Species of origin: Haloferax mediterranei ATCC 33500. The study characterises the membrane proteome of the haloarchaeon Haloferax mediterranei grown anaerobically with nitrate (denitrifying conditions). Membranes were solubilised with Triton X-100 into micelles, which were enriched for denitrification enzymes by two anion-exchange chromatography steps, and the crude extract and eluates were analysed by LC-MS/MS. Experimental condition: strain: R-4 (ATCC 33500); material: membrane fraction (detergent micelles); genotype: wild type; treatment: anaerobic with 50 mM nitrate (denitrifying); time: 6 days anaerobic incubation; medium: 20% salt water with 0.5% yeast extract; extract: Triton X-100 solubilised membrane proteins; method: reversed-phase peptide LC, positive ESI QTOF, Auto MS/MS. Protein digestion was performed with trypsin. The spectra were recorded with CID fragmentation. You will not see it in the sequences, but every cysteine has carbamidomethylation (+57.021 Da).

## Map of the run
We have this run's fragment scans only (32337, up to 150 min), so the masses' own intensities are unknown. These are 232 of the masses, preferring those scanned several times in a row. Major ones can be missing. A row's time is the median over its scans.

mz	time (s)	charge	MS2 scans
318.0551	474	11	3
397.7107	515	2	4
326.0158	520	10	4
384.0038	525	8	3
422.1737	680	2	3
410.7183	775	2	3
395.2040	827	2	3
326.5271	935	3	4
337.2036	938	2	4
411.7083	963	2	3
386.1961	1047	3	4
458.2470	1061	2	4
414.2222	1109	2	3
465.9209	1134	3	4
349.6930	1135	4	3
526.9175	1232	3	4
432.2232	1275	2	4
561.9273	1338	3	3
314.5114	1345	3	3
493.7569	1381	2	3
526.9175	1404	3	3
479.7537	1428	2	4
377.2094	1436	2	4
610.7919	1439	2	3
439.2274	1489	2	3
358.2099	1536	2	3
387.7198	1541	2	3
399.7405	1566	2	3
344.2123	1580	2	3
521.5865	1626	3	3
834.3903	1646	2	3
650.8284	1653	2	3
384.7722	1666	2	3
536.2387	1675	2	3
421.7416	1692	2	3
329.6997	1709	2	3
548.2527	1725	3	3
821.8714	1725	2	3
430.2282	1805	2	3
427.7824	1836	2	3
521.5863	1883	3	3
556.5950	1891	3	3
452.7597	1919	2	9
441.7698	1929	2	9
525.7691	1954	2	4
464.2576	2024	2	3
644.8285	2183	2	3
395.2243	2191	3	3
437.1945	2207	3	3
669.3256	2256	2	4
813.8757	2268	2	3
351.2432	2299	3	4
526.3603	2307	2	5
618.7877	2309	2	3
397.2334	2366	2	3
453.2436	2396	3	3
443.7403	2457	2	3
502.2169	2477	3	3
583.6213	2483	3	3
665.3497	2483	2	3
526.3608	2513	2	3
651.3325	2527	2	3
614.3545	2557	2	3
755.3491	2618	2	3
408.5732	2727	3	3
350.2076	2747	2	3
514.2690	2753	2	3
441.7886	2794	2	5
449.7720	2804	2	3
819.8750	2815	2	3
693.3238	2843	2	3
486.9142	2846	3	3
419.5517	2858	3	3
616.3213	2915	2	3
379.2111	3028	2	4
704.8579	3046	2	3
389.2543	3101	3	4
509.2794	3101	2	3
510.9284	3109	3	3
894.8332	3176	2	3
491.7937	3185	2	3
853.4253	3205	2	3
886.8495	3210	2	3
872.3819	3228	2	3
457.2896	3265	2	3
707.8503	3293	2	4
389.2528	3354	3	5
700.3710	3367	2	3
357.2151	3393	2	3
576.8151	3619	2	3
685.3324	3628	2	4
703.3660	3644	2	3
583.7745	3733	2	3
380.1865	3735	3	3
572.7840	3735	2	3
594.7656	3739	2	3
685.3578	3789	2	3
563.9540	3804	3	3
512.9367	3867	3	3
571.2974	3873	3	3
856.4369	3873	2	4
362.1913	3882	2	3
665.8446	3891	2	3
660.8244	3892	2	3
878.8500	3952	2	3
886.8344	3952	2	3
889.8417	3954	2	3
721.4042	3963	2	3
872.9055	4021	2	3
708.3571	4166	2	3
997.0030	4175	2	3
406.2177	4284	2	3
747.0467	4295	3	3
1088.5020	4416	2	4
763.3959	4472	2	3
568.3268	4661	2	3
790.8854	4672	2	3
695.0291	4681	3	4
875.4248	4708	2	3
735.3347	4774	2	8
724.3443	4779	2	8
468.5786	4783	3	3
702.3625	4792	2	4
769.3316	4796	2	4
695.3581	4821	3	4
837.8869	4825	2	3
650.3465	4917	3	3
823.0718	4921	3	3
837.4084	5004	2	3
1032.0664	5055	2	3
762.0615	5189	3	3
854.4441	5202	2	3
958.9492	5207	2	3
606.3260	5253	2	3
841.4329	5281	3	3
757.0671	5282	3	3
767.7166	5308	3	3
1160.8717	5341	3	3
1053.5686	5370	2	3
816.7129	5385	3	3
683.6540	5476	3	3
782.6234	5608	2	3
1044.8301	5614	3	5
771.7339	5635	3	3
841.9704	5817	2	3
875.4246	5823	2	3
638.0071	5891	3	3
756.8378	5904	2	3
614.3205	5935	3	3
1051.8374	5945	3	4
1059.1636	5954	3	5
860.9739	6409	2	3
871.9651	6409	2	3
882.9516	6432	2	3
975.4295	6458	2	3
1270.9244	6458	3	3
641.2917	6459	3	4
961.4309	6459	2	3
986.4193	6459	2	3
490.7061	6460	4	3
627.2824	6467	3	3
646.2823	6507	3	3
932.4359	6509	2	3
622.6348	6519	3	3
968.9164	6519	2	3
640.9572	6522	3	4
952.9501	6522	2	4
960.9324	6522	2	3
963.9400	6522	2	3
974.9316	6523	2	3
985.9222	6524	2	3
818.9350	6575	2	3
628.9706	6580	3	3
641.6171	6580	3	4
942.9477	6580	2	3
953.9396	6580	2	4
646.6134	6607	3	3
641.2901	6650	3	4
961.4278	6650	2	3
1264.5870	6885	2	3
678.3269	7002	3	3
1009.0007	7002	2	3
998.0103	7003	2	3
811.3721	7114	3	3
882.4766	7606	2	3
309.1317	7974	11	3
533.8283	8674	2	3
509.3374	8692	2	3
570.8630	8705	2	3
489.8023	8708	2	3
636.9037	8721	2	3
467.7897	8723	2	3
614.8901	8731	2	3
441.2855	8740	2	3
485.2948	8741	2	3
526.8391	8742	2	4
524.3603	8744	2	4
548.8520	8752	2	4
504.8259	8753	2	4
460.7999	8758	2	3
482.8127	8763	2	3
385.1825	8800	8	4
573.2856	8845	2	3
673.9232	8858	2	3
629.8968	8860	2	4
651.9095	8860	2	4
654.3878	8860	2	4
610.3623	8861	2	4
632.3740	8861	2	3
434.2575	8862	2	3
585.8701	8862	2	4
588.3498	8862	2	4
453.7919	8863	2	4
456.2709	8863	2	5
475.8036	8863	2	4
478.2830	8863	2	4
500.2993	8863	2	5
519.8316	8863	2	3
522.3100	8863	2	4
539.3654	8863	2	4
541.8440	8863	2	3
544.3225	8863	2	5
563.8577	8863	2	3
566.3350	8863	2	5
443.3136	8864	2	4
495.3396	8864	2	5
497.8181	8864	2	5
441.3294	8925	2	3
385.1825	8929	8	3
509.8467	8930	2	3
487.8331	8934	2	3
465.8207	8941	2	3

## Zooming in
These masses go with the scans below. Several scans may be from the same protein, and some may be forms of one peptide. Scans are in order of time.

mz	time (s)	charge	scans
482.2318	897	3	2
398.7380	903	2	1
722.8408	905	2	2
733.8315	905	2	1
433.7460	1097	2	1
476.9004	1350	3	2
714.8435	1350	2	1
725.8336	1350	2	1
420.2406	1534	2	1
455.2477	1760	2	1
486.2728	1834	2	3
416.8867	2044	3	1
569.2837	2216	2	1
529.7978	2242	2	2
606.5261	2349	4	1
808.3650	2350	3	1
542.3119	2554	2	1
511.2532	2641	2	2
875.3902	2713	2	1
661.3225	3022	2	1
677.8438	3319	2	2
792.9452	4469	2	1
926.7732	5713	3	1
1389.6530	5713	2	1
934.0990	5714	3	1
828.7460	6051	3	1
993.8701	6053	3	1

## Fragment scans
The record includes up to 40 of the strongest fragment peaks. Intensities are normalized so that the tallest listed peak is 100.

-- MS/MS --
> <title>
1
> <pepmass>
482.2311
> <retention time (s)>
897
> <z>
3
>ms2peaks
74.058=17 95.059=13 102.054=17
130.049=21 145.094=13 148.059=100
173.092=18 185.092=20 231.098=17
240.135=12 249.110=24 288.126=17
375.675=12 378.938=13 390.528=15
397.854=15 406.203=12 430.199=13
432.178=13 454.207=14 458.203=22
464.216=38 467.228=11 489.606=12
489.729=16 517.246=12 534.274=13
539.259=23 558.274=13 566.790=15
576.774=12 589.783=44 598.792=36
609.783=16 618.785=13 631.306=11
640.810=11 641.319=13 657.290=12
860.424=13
Labelled peaks: imm(E) at 102.054 | y1-H2O at 130.049 | y1 at 148.059 | b2 at 173.092 | y2-H2O at 231.098 | y2 at 249.110 | b9-H2O²⁺ at 489.729 | b10-H2O²⁺ at 539.259 | b11-H2O²⁺ at 589.783 | b11²⁺ at 598.792 | b6 at 657.290
Possible sequences:
  ATM(ox)VHTHTTVTTE, high, 90%
From: DUF4399 domain-containing protein (HFX_1494, I3R4P2)

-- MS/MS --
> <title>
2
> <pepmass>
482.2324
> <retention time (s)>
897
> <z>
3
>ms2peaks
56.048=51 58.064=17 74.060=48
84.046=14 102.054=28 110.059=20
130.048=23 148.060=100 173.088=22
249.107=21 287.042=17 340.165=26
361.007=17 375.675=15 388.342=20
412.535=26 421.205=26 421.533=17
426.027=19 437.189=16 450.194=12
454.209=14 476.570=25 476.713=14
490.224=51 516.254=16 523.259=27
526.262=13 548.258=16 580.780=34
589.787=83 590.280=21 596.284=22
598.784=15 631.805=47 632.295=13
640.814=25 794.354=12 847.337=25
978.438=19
Same precursor as scan 1 and at about the same time. Shared peaks include that scan's b2, b11²⁺, y1 and y2.
Labelled peaks: imm(T) at 74.060 | imm(E) at 102.054 | y1-H2O at 130.048 | y1 at 148.060 | b2 at 173.088 | y2 at 249.107 | b10²⁺ at 548.258 | b11-H2O²⁺ at 589.787 | b11²⁺ at 598.784 | b7 at 794.354 | b9-H2O at 978.438
Possible sequences:
  ATM(ox)VHTHTTVTTE, high, 90%
From: DUF4399 domain-containing protein (HFX_1494, I3R4P2)

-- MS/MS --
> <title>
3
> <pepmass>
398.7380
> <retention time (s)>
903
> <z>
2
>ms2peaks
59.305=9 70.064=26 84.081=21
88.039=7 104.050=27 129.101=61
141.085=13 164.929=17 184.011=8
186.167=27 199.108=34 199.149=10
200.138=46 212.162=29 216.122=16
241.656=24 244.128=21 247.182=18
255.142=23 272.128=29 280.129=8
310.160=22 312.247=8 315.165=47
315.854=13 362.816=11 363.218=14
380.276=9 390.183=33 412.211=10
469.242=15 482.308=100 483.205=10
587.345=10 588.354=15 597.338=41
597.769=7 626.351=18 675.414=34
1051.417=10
Labelled peaks: imm(P) at 70.064 | imm(K-NH3) at 84.081 | imm(D) at 88.039 | b2 at 200.138 | y4²⁺ at 241.656 | y2-NH3 at 255.142 | b3 at 315.165 | y6²⁺ at 363.218 | b4 at 412.211 | y4 at 482.308 | y5 at 597.338
Possible sequences:
  AKDPIPR, very high, 98%
From: 2-oxo acid dehydrogenase (pdhA1, I3R8Q6)

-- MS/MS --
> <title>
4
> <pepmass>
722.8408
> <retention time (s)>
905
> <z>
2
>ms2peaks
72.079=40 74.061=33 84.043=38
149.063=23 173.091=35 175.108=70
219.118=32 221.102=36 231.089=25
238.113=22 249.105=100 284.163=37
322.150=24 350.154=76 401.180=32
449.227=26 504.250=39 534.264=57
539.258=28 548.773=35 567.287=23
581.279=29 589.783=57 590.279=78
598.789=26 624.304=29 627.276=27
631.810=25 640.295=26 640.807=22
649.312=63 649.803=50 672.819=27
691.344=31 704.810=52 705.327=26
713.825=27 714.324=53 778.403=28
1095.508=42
The same neutral mass as scan 1, at another charge and at about the same time. Recurring here: that scan's b2, b11²⁺ and y2.
Labelled peaks: imm(V) at 72.079 | imm(T) at 74.061 | imm(E-H2O) at 84.043 | b2 at 173.091 | y2 at 249.105 | y3 at 350.154 | b4-H2O at 401.180 | y4 at 449.227 | b10-H2O²⁺ at 539.258 | b11-H2O²⁺ at 589.783 | b11-H2O²⁺ 13C at 590.279 | b11²⁺ at 598.789 | b12²⁺ at 649.312 | parent-H2O²⁺ at 713.825 | parent-NH3²⁺ at 714.324 | b10 at 1095.508
Possible sequences:
  ATM(ox)VHTHTTVTTE, high, 90%
From: DUF4399 domain-containing protein (HFX_1494, I3R4P2)

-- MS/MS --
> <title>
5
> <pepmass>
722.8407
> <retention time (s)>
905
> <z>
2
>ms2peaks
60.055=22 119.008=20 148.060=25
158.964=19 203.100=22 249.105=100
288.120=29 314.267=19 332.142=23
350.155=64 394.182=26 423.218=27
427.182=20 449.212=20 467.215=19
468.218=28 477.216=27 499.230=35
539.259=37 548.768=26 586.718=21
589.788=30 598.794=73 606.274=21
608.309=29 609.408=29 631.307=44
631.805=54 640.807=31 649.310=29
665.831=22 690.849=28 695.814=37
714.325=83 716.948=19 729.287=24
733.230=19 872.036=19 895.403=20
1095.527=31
Same precursor as scan 4 and at about the same time. The peaks in common include scan 4's b10, b11²⁺, b12²⁺, y2 and y3.
Labelled peaks: y1 at 148.060 | internal TT at 203.100 | y2 at 249.105 | y3-H2O at 332.142 | y3 at 350.155 | internal HTHT at 477.216 | b10-H2O²⁺ at 539.259 | b11-H2O²⁺ at 589.788 | b11²⁺ at 598.794 | b12²⁺ at 649.310 | parent-NH3²⁺ at 714.325 | b8 at 895.403 | b10 at 1095.527
Possible sequences:
  ATM(ox)VHTHTTVTTE, high, 90%
From: DUF4399 domain-containing protein (HFX_1494, I3R4P2)

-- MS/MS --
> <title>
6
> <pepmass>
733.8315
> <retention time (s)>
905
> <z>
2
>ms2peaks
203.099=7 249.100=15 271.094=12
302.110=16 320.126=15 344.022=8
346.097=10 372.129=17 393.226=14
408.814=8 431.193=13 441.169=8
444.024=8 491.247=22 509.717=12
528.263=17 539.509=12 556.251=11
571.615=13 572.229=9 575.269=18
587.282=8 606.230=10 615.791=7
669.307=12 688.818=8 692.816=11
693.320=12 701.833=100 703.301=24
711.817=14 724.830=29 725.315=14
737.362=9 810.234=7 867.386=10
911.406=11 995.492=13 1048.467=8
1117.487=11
Labelled peaks: y2 at 271.094 | b3 at 320.126 | a5 at 528.263 | b5 at 556.251 | parent-CH4SO²⁺ at 701.833 | parent-H2O²⁺ at 724.830 | parent-NH3²⁺ at 725.315 | y8 at 911.406 | y9 at 1048.467
Possible sequences:
  ATM(ox)VHTHTTVTTE plus a sodium ion in place of a proton (+21.982 Da), site not determined, low, 40%
  something else, low, 60%
From: DUF4399 domain-containing protein (HFX_1494, I3R4P2), if the peptide is right

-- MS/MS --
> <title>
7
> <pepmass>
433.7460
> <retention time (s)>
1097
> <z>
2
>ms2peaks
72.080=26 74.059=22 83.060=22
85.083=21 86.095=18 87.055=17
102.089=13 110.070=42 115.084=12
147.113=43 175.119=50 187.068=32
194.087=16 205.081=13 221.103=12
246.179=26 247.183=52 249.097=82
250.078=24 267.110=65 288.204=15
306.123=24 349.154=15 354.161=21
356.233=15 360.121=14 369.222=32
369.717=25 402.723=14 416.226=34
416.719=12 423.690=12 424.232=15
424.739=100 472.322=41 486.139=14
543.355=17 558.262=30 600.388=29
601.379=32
Labelled peaks: imm(L/I) at 86.095 | imm(H) at 110.070 | y1 at 175.119 | b2-H2O at 249.097 | b2 at 267.110 | y2 at 288.204 | b3-H2O at 306.123 | y7²⁺ at 369.222 | parent-H2O²⁺ at 424.739 | y4 at 472.322 | y5 at 543.355 | y6 at 600.388
Possible sequences:
  EHGAALIR, very high, 99%
From: 2-oxo acid dehydrogenase (pdhA1, I3R8Q6)

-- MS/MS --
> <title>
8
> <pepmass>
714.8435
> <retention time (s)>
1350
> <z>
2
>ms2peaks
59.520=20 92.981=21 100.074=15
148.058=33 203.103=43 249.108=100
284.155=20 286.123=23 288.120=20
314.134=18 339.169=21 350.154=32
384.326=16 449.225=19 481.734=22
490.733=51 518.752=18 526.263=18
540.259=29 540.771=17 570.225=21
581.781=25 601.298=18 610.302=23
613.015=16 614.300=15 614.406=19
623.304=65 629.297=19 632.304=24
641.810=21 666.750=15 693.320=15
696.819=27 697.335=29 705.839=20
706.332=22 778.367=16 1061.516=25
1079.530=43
Against scan 5, this peptide measures about 15.99 Da lighter. The peaks in common include that scan's y1, y2 and y3. Moved by the same mass: that scan's b10 to 1079.530.
Labelled peaks: y1 at 148.058 | internal TT at 203.103 | y2 at 249.108 | b3-H2O at 286.123 | y3 at 350.154 | y4 at 449.225 | b9-H2O²⁺ at 481.734 | b9²⁺ at 490.733 | b5 at 540.259 | b11-H2O²⁺ at 581.781 | b6-H2O at 623.304 | b12-H2O²⁺ at 632.304 | parent-H2O²⁺ at 705.839 | parent-NH3²⁺ at 706.332 | b7 at 778.367 | b10-H2O at 1061.516 | b10 at 1079.530
Possible sequences:
  ATMVHTHTTVTTE, very high, 99%
From: DUF4399 domain-containing protein (HFX_1494, I3R4P2)

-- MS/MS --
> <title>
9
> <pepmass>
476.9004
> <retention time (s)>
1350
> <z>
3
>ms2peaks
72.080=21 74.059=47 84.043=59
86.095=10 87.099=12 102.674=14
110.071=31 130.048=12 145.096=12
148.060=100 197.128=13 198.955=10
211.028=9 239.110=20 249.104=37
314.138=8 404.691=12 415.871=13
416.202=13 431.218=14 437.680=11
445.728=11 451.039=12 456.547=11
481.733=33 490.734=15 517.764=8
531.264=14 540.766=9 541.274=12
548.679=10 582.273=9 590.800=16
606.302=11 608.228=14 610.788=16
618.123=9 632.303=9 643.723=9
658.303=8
Same neutral mass as scan 8, at another charge and at about the same time. The peaks in common include scan 8's b9²⁺, y1 and y2.
Labelled peaks: imm(V) at 72.080 | imm(T) at 74.059 | imm(E-H2O) at 84.043 | imm(H) at 110.071 | y1-H2O at 130.048 | a2 at 145.096 | y1 at 148.060 | y2 at 249.104 | y4-H2O at 431.218 | b9-H2O²⁺ at 481.733 | b9²⁺ at 490.734 | b10-H2O²⁺ at 531.264 | b11²⁺ at 590.800 | b12-H2O²⁺ at 632.303
Possible sequences:
  ATMVHTHTTVTTE, high, 90%
From: DUF4399 domain-containing protein (HFX_1494, I3R4P2)

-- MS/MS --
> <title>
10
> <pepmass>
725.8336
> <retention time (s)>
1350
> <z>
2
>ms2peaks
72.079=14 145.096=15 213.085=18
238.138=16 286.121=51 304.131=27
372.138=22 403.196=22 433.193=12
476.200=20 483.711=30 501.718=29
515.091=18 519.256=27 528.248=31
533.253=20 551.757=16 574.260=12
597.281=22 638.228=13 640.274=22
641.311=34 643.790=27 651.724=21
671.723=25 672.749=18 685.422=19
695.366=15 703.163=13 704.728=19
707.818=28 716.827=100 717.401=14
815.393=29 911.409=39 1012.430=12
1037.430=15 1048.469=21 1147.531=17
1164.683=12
Labelled peaks: imm(V) at 72.079 | a2 at 145.096 | b3-H2O at 286.121 | b3 at 304.131 | y3 at 372.138 | b4 at 403.196 | b6 at 641.311 | parent-H2O²⁺ at 716.827 | y8 at 911.409 | y9 at 1048.469 | y10 at 1147.531
Possible sequences:
  ATMVHTHTTVTTE with a sodium ion in place of a proton (+21.982 Da) (unlocalised), low, 40%
  something else, low, 60%
From: DUF4399 domain-containing protein (HFX_1494, I3R4P2), if the peptide is right

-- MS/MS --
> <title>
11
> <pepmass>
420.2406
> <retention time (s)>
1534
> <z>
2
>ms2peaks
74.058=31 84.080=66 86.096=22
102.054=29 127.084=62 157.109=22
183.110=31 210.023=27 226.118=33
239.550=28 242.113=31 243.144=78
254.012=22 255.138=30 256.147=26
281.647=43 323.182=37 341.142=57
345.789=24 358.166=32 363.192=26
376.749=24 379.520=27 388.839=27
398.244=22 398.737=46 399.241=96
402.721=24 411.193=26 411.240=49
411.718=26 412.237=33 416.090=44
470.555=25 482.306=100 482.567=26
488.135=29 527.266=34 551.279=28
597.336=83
Labelled peaks: nothing assigned
Possible sequences: unknown

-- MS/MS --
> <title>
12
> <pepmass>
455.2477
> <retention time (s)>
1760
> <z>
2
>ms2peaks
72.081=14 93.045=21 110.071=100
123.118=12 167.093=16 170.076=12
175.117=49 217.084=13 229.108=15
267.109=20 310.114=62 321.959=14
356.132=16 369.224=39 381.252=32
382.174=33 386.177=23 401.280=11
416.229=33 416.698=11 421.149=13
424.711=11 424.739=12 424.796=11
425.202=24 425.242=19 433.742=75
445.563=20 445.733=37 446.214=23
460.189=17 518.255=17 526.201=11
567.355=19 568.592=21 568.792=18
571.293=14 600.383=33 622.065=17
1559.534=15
Compared with scan 7, the neutral mass is about 43.00 Da heavier. The peaks in common include scan 7's y1, y6 and y7²⁺. Shifted by that mass: scan 7's b2 to 310.114.
Labelled peaks: imm(H) at 110.071 | y1 at 175.117 | b2 at 310.114 | y7²⁺ at 369.224 | y6 at 600.383
Possible sequences:
  (carb)-EHGAALIR, moderate, 75%
  something else, very low, 25%
From: 2-oxo acid dehydrogenase (pdhA1, I3R8Q6), if the peptide is right

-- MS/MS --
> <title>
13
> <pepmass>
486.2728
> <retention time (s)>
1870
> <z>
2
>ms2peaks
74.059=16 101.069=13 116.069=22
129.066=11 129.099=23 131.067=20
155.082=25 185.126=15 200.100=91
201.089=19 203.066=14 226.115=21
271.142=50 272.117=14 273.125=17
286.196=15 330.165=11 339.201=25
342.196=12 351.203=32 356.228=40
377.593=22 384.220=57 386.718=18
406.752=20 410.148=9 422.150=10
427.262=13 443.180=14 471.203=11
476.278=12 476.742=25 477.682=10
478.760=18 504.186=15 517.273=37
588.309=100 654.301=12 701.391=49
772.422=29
Labelled peaks: a2 at 101.069 | b2 at 129.066 | internal AI at 185.126 | b3 at 200.100 | internal AE at 201.089 | b4 at 271.142 | y7-H2O²⁺ at 342.196 | y7²⁺ at 351.203 | a5 at 356.228 | b5 at 384.220 | y8²⁺ at 386.718 | y5 at 517.273 | y6 at 588.309 | y7 at 701.391 | y8 at 772.422
Possible sequences:
  GAAAIAEAAAR, high, 90%
From: Ribose 1,5-bisphosphate isomerase (HFX_0963, I3R372)

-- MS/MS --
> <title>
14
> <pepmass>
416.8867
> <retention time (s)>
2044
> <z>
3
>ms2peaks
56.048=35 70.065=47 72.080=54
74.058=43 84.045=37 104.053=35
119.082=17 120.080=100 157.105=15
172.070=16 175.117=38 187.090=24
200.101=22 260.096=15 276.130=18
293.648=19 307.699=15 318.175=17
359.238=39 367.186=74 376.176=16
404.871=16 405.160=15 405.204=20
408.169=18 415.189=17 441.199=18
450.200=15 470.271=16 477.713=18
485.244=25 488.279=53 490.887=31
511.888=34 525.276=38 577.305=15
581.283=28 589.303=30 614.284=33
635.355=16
Labelled peaks: imm(E-H2O) at 84.045 | imm(F) at 120.080 | y1 at 175.117 | b2 at 200.101 | y5²⁺ at 318.175 | y3 at 359.238 | internal REE at 415.189 | y4-H2O at 470.271 | b4 at 485.244 | y4 at 488.279 | y8²⁺ at 525.276 | y9²⁺ at 589.303 | b5 at 614.284 | y5 at 635.355
Possible sequences:
  AQREEFEALR, high, 90%
From: 2-oxo acid dehydrogenase (pdhA1, I3R8Q6)

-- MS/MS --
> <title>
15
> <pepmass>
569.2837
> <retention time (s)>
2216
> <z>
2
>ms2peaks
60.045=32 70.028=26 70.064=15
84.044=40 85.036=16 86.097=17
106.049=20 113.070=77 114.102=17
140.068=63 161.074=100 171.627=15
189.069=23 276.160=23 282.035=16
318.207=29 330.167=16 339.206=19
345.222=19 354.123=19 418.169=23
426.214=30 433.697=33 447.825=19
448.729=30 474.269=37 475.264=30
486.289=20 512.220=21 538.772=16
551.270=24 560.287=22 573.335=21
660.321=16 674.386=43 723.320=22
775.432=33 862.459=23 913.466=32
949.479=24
Labelled peaks: imm(S) at 60.045 | imm(E-H2O) at 84.044 | imm(L/I) at 86.097 | a2 at 161.074 | b2 at 189.069 | internal TVE at 330.167 | y3 at 345.222 | y4 at 474.269 | parent-H2O²⁺ at 560.287 | y5 at 573.335 | y6 at 674.386 | y7 at 775.432 | y8 at 862.459 | y9 at 949.479
Possible sequences:
  GMSSTTVEGLR, very high, 99%
From: Ribose 1,5-bisphosphate isomerase (HFX_0963, I3R372)

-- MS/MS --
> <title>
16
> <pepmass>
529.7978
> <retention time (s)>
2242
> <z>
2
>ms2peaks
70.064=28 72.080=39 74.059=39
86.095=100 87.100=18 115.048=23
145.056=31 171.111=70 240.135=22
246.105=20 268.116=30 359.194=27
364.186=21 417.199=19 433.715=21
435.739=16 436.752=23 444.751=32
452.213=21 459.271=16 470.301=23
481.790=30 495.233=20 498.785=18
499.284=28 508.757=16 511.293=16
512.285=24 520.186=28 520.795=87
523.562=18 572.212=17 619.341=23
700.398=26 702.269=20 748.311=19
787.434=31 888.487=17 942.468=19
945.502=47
Labelled peaks: imm(V) at 72.080 | imm(T) at 74.059 | imm(L/I) at 86.095 | b2 at 171.111 | internal GTS at 246.105 | b4 at 359.194 | y9-H2O²⁺ at 435.739 | y9²⁺ at 444.751 | y4 at 459.271 | b6-H2O at 511.293 | parent-H2O²⁺ at 520.795 | y7 at 700.398 | y8 at 787.434 | y9 at 888.487 | y10 at 945.502
Possible sequences:
  IGTSGLAVNAR, high, 90%
From: Ribose 1,5-bisphosphate isomerase (HFX_0963, I3R372)

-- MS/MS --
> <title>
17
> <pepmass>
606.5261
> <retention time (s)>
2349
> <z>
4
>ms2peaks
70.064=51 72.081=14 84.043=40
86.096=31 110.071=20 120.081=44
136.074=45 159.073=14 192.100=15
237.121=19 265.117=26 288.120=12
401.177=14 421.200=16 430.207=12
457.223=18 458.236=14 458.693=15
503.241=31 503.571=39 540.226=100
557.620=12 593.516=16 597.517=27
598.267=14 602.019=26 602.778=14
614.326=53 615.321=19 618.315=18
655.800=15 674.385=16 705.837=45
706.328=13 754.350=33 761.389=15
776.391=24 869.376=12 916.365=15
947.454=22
Labelled peaks: imm(P) at 70.064 | imm(V) at 72.081 | imm(E-H2O) at 84.043 | imm(H) at 110.071 | imm(F) at 120.081 | imm(Y) at 136.074 | b8²⁺ at 401.177 | b9²⁺ at 458.693 | y12³⁺ at 503.241 | y12³⁺ 13C at 503.571 | b12-H2O²⁺ at 598.267 | parent-H2O⁴⁺ at 602.019 | y11²⁺ at 705.837 | y12²⁺ at 754.350 | y14²⁺ at 869.376 | b9 at 916.365
Possible sequences:
  FGAHTTADDPTVYRDDEEVER, low, 60%
  something else, low, 40%
From: 2-oxo acid dehydrogenase (pdhA1, I3R8Q6), if the peptide is right

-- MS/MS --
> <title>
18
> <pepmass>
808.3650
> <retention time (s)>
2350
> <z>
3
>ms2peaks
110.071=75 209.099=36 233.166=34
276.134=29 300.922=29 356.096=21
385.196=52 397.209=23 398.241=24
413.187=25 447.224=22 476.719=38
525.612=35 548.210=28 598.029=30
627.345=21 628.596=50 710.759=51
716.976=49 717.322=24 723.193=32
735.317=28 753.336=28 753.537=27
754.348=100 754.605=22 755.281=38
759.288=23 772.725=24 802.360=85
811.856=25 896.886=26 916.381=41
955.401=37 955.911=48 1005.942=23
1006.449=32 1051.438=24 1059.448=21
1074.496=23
Labelled peaks: imm(H) at 110.071 | b3 at 276.134 | a4 at 385.196 | b4 at 413.187 | y12²⁺ at 754.348 | parent-H2O³⁺ at 802.360 | y13²⁺ at 811.856 | b9 at 916.381 | y16²⁺ at 955.401 | y16²⁺ 13C at 955.911 | y17²⁺ at 1005.942 | y17²⁺ 13C at 1006.449 | b19-H2O²⁺ at 1051.438 | y18²⁺ at 1074.496
Possible sequences:
  FGAHTTADDPTVYRDDEEVER, low, 60%
  something else, low, 40%
From: 2-oxo acid dehydrogenase (pdhA1, I3R8Q6), if the peptide is right

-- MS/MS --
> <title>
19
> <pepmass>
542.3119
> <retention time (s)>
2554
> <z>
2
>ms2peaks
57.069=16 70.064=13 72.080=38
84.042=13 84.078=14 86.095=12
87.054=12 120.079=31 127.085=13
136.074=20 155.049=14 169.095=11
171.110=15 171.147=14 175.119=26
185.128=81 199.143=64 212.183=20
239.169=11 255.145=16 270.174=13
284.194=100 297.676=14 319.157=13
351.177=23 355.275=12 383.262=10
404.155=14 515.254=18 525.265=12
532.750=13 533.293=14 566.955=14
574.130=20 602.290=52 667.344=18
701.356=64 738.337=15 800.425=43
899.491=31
Labelled peaks: imm(P) at 70.064 | imm(V) at 72.080 | imm(L/I) at 86.095 | imm(N) at 87.054 | internal VV-CO at 171.147 | y1 at 175.119 | b2 at 185.128 | internal VV at 199.143 | b3 at 284.194 | y6²⁺ at 351.177 | b4 at 383.262 | y4 at 515.254 | y5 at 602.290 | y6 at 701.356 | y7 at 800.425 | y8 at 899.491
Possible sequences:
  ALVVVSPNER, very high, 99%
From: Universal stress protein (uspA, I3R723)

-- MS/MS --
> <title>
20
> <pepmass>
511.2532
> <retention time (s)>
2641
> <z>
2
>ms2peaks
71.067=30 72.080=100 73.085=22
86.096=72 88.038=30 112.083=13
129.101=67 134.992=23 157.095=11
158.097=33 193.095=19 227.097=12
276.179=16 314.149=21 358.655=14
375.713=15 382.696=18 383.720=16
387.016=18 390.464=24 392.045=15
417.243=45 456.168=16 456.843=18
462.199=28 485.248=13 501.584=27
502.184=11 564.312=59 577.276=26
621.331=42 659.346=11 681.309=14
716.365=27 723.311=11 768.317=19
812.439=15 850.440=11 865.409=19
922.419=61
Labelled peaks: imm(V) at 72.080 | imm(L/I) at 86.096 | imm(D) at 88.038 | a2 at 129.101 | b2 at 157.095 | y3 at 417.243 | y4 at 564.312 | y5 at 621.331 | y7 at 865.409 | y8 at 922.419
Possible sequences:
  VGDEGFLRE, very high, 99%
From: 2-oxo acid dehydrogenase (pdhA1, I3R8Q6)

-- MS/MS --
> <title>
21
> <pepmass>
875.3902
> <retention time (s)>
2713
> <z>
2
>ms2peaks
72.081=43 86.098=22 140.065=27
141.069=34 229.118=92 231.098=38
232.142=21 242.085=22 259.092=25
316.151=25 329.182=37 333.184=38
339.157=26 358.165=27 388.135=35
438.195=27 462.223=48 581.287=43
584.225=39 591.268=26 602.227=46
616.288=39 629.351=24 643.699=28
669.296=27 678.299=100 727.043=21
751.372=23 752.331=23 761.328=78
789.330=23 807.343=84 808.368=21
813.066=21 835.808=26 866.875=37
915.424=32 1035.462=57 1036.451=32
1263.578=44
Labelled peaks: imm(V) at 72.081 | imm(L/I) at 86.098 | b2 at 229.118 | internal ET at 231.098 | y2 at 232.142 | internal EE at 259.092 | y3 at 333.184 | b3 at 358.165 | internal EEE at 388.135 | y4 at 462.223 | b5-H2O at 584.225 | y5 at 591.268 | b5 at 602.227 | y6 at 678.299 | y13-H2O²⁺ at 752.331 | y13²⁺ at 761.328 | y7-H2O at 789.330 | y7 at 807.343 | parent-NH3²⁺ at 866.875 | y9 at 1035.462 | y11 at 1263.578
Possible sequences:
  VEEEDLDLESEETGR, very high, 99%
From: DUF2150 family protein (HFX_2422, I3R797)

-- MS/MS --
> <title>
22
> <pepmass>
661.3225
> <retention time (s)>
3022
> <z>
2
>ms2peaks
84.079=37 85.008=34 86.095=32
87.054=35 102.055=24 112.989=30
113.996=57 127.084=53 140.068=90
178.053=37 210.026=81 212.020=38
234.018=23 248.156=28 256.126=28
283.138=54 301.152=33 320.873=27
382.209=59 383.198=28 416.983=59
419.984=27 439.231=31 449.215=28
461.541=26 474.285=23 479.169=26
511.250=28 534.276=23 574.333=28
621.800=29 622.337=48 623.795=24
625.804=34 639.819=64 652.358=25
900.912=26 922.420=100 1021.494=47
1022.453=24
Labelled peaks: imm(L/I) at 86.095 | a1 at 102.055 | b2-H2O at 283.138 | b2 at 301.152 | b3-H2O at 382.209 | b3-NH3 at 383.198 | b4-H2O at 439.231 | internal GFLR at 474.285 | y9²⁺ at 511.250 | y8 at 922.420 | y9 at 1021.494
Possible sequences:
  EK(carb)VGDEGFLRE, very low, 20%
  (carb)-EKVGDEGFLRE, very low, 15%
  something else, moderate, 65%
From: 2-oxo acid dehydrogenase (pdhA1, I3R8Q6), if the peptide is right

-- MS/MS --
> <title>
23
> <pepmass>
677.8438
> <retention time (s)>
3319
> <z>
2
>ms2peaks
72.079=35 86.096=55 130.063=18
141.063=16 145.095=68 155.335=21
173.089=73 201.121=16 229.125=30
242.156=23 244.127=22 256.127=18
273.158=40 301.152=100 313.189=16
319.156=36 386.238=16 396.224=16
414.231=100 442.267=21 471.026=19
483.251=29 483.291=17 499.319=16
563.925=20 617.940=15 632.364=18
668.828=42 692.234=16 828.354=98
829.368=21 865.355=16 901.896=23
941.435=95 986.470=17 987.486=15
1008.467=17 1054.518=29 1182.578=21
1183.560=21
Labelled peaks: nothing assigned
Possible sequences: no peptide assigned

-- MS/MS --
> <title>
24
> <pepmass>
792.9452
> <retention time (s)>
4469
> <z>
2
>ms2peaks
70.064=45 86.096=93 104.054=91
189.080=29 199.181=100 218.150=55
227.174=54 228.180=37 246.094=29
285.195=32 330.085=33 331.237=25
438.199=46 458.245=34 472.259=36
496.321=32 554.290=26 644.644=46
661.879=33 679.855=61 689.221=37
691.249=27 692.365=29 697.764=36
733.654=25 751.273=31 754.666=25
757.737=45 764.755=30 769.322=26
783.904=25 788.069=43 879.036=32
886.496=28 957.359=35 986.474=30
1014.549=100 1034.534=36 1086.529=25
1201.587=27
Labelled peaks: imm(L/I) at 86.096 | imm(M) at 104.054 | a2 at 199.181 | y2 at 218.150 | b2 at 227.174 | y3 at 331.237 | b4 at 472.259 | b5-NH3 at 554.290 | y13²⁺ at 679.855 | y9 at 886.496 | y10 at 1014.549
Possible sequences:
  LLMNVQNDAAIAIAK, high, 90%
From: DUF2150 family protein (HFX_2422, I3R797)

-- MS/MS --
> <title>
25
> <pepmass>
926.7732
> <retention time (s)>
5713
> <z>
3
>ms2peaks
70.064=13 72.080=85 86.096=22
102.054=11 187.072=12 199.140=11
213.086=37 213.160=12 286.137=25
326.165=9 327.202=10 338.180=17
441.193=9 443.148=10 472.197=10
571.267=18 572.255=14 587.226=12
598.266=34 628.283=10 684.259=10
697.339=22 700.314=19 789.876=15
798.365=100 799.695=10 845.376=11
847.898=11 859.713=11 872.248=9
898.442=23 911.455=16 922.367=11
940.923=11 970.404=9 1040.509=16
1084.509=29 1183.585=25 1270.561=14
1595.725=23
Labelled peaks: imm(P) at 70.064 | imm(V) at 72.080 | imm(L/I) at 86.096 | imm(E) at 102.054 | internal GE at 187.072 | internal PD at 213.086 | b2 at 213.160 | internal VGE at 286.137 | internal GAVV at 327.202 | y2 at 338.180 | b5 at 572.255 | y4 at 598.266 | y5 at 697.339 | b7 at 700.314 | y13²⁺ at 798.365 | y14²⁺ at 847.898 | b9 at 898.442 | y7 at 911.455 | y16²⁺ at 940.923 | y8 at 1040.509 | b11 at 1084.509 | b12 at 1183.585 | y10 at 1270.561 | y13 at 1595.725
Possible sequences:
  VLDEDGAVVGEVPDIDDETLVEMYR, very high, 99%
From: 2-oxo acid dehydrogenase (pdhA1, I3R8Q6)

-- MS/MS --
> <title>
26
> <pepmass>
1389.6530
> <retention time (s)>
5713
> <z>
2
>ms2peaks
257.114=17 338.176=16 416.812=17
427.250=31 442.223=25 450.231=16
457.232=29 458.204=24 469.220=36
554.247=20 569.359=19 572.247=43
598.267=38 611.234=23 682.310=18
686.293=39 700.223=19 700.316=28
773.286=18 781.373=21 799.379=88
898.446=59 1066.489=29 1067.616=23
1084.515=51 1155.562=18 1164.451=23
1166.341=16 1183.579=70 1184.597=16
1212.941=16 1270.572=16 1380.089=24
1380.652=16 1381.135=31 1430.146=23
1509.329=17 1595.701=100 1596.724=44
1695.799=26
Same neutral mass as scan 25, in a different charge state and at about the same time. The peaks in common include that scan's b7, b9, b11, b12, y2, y4, y10 and y13.
Labelled peaks: y2 at 338.176 | b4 at 457.232 | y3 at 469.220 | b5-H2O at 554.247 | b5 at 572.247 | y4 at 598.267 | b7-H2O at 682.310 | b7 at 700.316 | b8-H2O at 781.373 | b8 at 799.379 | b9 at 898.446 | b11-H2O at 1066.489 | b11 at 1084.515 | b12 at 1183.579 | y10 at 1270.572 | parent-H2O²⁺ at 1380.652 | parent-NH3²⁺ at 1381.135 | y13 at 1595.701
Possible sequences:
  VLDEDGAVVGEVPDIDDETLVEMYR, high, 90%
From: 2-oxo acid dehydrogenase (pdhA1, I3R8Q6)

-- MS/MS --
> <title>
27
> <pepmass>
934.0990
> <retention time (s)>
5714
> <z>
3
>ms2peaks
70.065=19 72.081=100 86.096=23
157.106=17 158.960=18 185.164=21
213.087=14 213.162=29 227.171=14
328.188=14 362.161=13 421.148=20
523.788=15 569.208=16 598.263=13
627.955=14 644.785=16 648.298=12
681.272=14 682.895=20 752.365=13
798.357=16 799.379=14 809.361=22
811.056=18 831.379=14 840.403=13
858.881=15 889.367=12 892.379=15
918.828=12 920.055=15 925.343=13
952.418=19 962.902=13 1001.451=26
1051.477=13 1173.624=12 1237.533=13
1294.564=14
Labelled peaks: nothing assigned
Possible sequences: no confident match

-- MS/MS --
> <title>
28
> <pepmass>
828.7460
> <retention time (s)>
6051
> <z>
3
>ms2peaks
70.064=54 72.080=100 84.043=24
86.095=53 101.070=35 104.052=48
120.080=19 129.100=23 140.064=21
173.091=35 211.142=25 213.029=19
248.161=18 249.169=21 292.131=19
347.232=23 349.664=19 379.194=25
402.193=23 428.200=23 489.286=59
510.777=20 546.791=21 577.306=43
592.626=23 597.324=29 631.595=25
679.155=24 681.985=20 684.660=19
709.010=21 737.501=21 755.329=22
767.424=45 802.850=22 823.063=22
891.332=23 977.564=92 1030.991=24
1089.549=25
Labelled peaks: imm(P) at 70.064 | imm(V) at 72.080 | imm(Q-NH3) at 84.043 | imm(L/I) at 86.095 | imm(Q) at 101.070 | imm(M) at 104.052 | b2 at 173.091 | internal PL at 211.142 | y2 at 248.161 | internal AYG at 292.131 | y3 at 347.232 | y9²⁺ at 489.286 | y10²⁺ at 546.791 | b6 at 577.306 | y5 at 597.324 | y7 at 767.424 | parent-NH3³⁺ at 823.063 | y9 at 977.564 | b11 at 1089.549
Possible sequences:
  ATAYGLDGIQVDGMDPLAVYSVTK, high, 90%
From: 2-oxo acid dehydrogenase (pdhA1, I3R8Q6)

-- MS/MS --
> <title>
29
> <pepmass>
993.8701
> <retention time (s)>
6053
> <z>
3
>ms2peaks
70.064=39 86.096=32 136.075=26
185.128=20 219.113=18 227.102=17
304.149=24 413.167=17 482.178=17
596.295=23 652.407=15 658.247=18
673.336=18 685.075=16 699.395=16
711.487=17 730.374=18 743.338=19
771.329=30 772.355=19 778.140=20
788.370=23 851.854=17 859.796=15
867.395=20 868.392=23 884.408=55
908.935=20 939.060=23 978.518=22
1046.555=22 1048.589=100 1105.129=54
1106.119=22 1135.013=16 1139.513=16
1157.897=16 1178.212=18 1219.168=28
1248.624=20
Labelled peaks: imm(P) at 70.064 | imm(L/I) at 86.096 | internal IA at 185.128 | internal PE at 227.102 | internal PEDA at 413.167 | b6 at 658.247 | y7-NH3 at 699.395 | a7 at 743.338 | b7 at 771.329 | b8-NH3 at 867.395 | b8 at 884.408 | b20²⁺ at 1046.555 | y21²⁺ at 1048.589 | y22²⁺ at 1105.129 | b12 at 1248.624
Possible sequences:
  MPEDANILPPAVPIASQIPHATGAAWALK, low, 60%
  something else, low, 40%
From: 2-oxo acid dehydrogenase (pdhA1, I3R8Q6), if the peptide is right

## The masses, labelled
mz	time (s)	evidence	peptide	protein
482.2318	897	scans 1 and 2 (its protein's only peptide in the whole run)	ATM(ox)VHTHTTVTTE	DUF4399 domain-containing protein (I3R4P2) (rests on one peptide)
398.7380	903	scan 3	AKDPIPR	pdhA1
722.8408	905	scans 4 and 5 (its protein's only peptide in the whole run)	ATM(ox)VHTHTTVTTE	DUF4399 domain-containing protein (I3R4P2) (rests on one peptide)
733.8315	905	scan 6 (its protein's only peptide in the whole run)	ATM(ox)VHTHTTVTTE with a sodium ion in place of a proton (+21.982 Da); the site is not settled (only a guess)	DUF4399 domain-containing protein (I3R4P2), if the peptide is right (rests on one peptide)
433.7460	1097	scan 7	EHGAALIR	pdhA1
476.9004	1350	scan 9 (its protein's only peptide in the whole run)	ATMVHTHTTVTTE	DUF4399 domain-containing protein (I3R4P2) (rests on one peptide)
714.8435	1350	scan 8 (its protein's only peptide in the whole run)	ATMVHTHTTVTTE	DUF4399 domain-containing protein (I3R4P2) (rests on one peptide)
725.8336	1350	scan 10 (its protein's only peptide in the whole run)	ATMVHTHTTVTTE plus a sodium ion in place of a proton (+21.982 Da), site not determined (only a guess)	DUF4399 domain-containing protein (I3R4P2), if the peptide is right (rests on one peptide)
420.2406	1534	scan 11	not assigned	-
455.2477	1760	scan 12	(carb)-EHGAALIR (uncertain)	pdhA1, if the peptide is right
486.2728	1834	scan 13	GAAAIAEAAAR	Ribose 1,5-bisphosphate isomerase (I3R372)
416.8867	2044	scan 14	AQREEFEALR	pdhA1
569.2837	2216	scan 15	GMSSTTVEGLR	Ribose 1,5-bisphosphate isomerase (I3R372)
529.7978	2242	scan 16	IGTSGLAVNAR	Ribose 1,5-bisphosphate isomerase (I3R372)
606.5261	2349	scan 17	FGAHTTADDPTVYRDDEEVER (uncertain)	pdhA1, if the peptide is right
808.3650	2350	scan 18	FGAHTTADDPTVYRDDEEVER (uncertain)	pdhA1, if the peptide is right
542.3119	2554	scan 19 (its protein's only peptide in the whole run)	ALVVVSPNER	uspA (rests on one peptide)
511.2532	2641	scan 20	VGDEGFLRE	pdhA1
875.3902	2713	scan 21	VEEEDLDLESEETGR	DUF2150 family protein (I3R797)
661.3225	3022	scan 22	EK(carb)VGDEGFLRE (only a guess)	pdhA1, if the peptide is right
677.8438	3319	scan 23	not assigned	-
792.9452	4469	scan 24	LLMNVQNDAAIAIAK	DUF2150 family protein (I3R797)
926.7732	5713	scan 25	VLDEDGAVVGEVPDIDDETLVEMYR	pdhA1
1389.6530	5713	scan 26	VLDEDGAVVGEVPDIDDETLVEMYR	pdhA1
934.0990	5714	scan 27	not assigned	-
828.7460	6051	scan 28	ATAYGLDGIQVDGMDPLAVYSVTK	pdhA1
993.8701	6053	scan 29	MPEDANILPPAVPIASQIPHATGAAWALK (uncertain)	pdhA1, if the peptide is right

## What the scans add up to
- Scans 3, 7, 14, 20, 25, 26 and 28: 6 peptides of 2-oxo acid dehydrogenase (pdhA1, I3R8Q6). These scans cover residues 14-38, 91-98, 211-234, 283-289, 348-357 and 360-368 of its 368 residues. Scans 12, 17, 18, 22 and 29 may belong here too.
- Scans 13, 15 and 16: 3 peptides of Ribose 1,5-bisphosphate isomerase (HFX_0963, I3R372). These scans cover residues 23-33, 81-91 and 211-221 of its 317 residues.
- Scans 21 and 24: 2 peptides of DUF2150 family protein (HFX_2422, I3R797). These scans cover residues 21-50 of its 195 residues.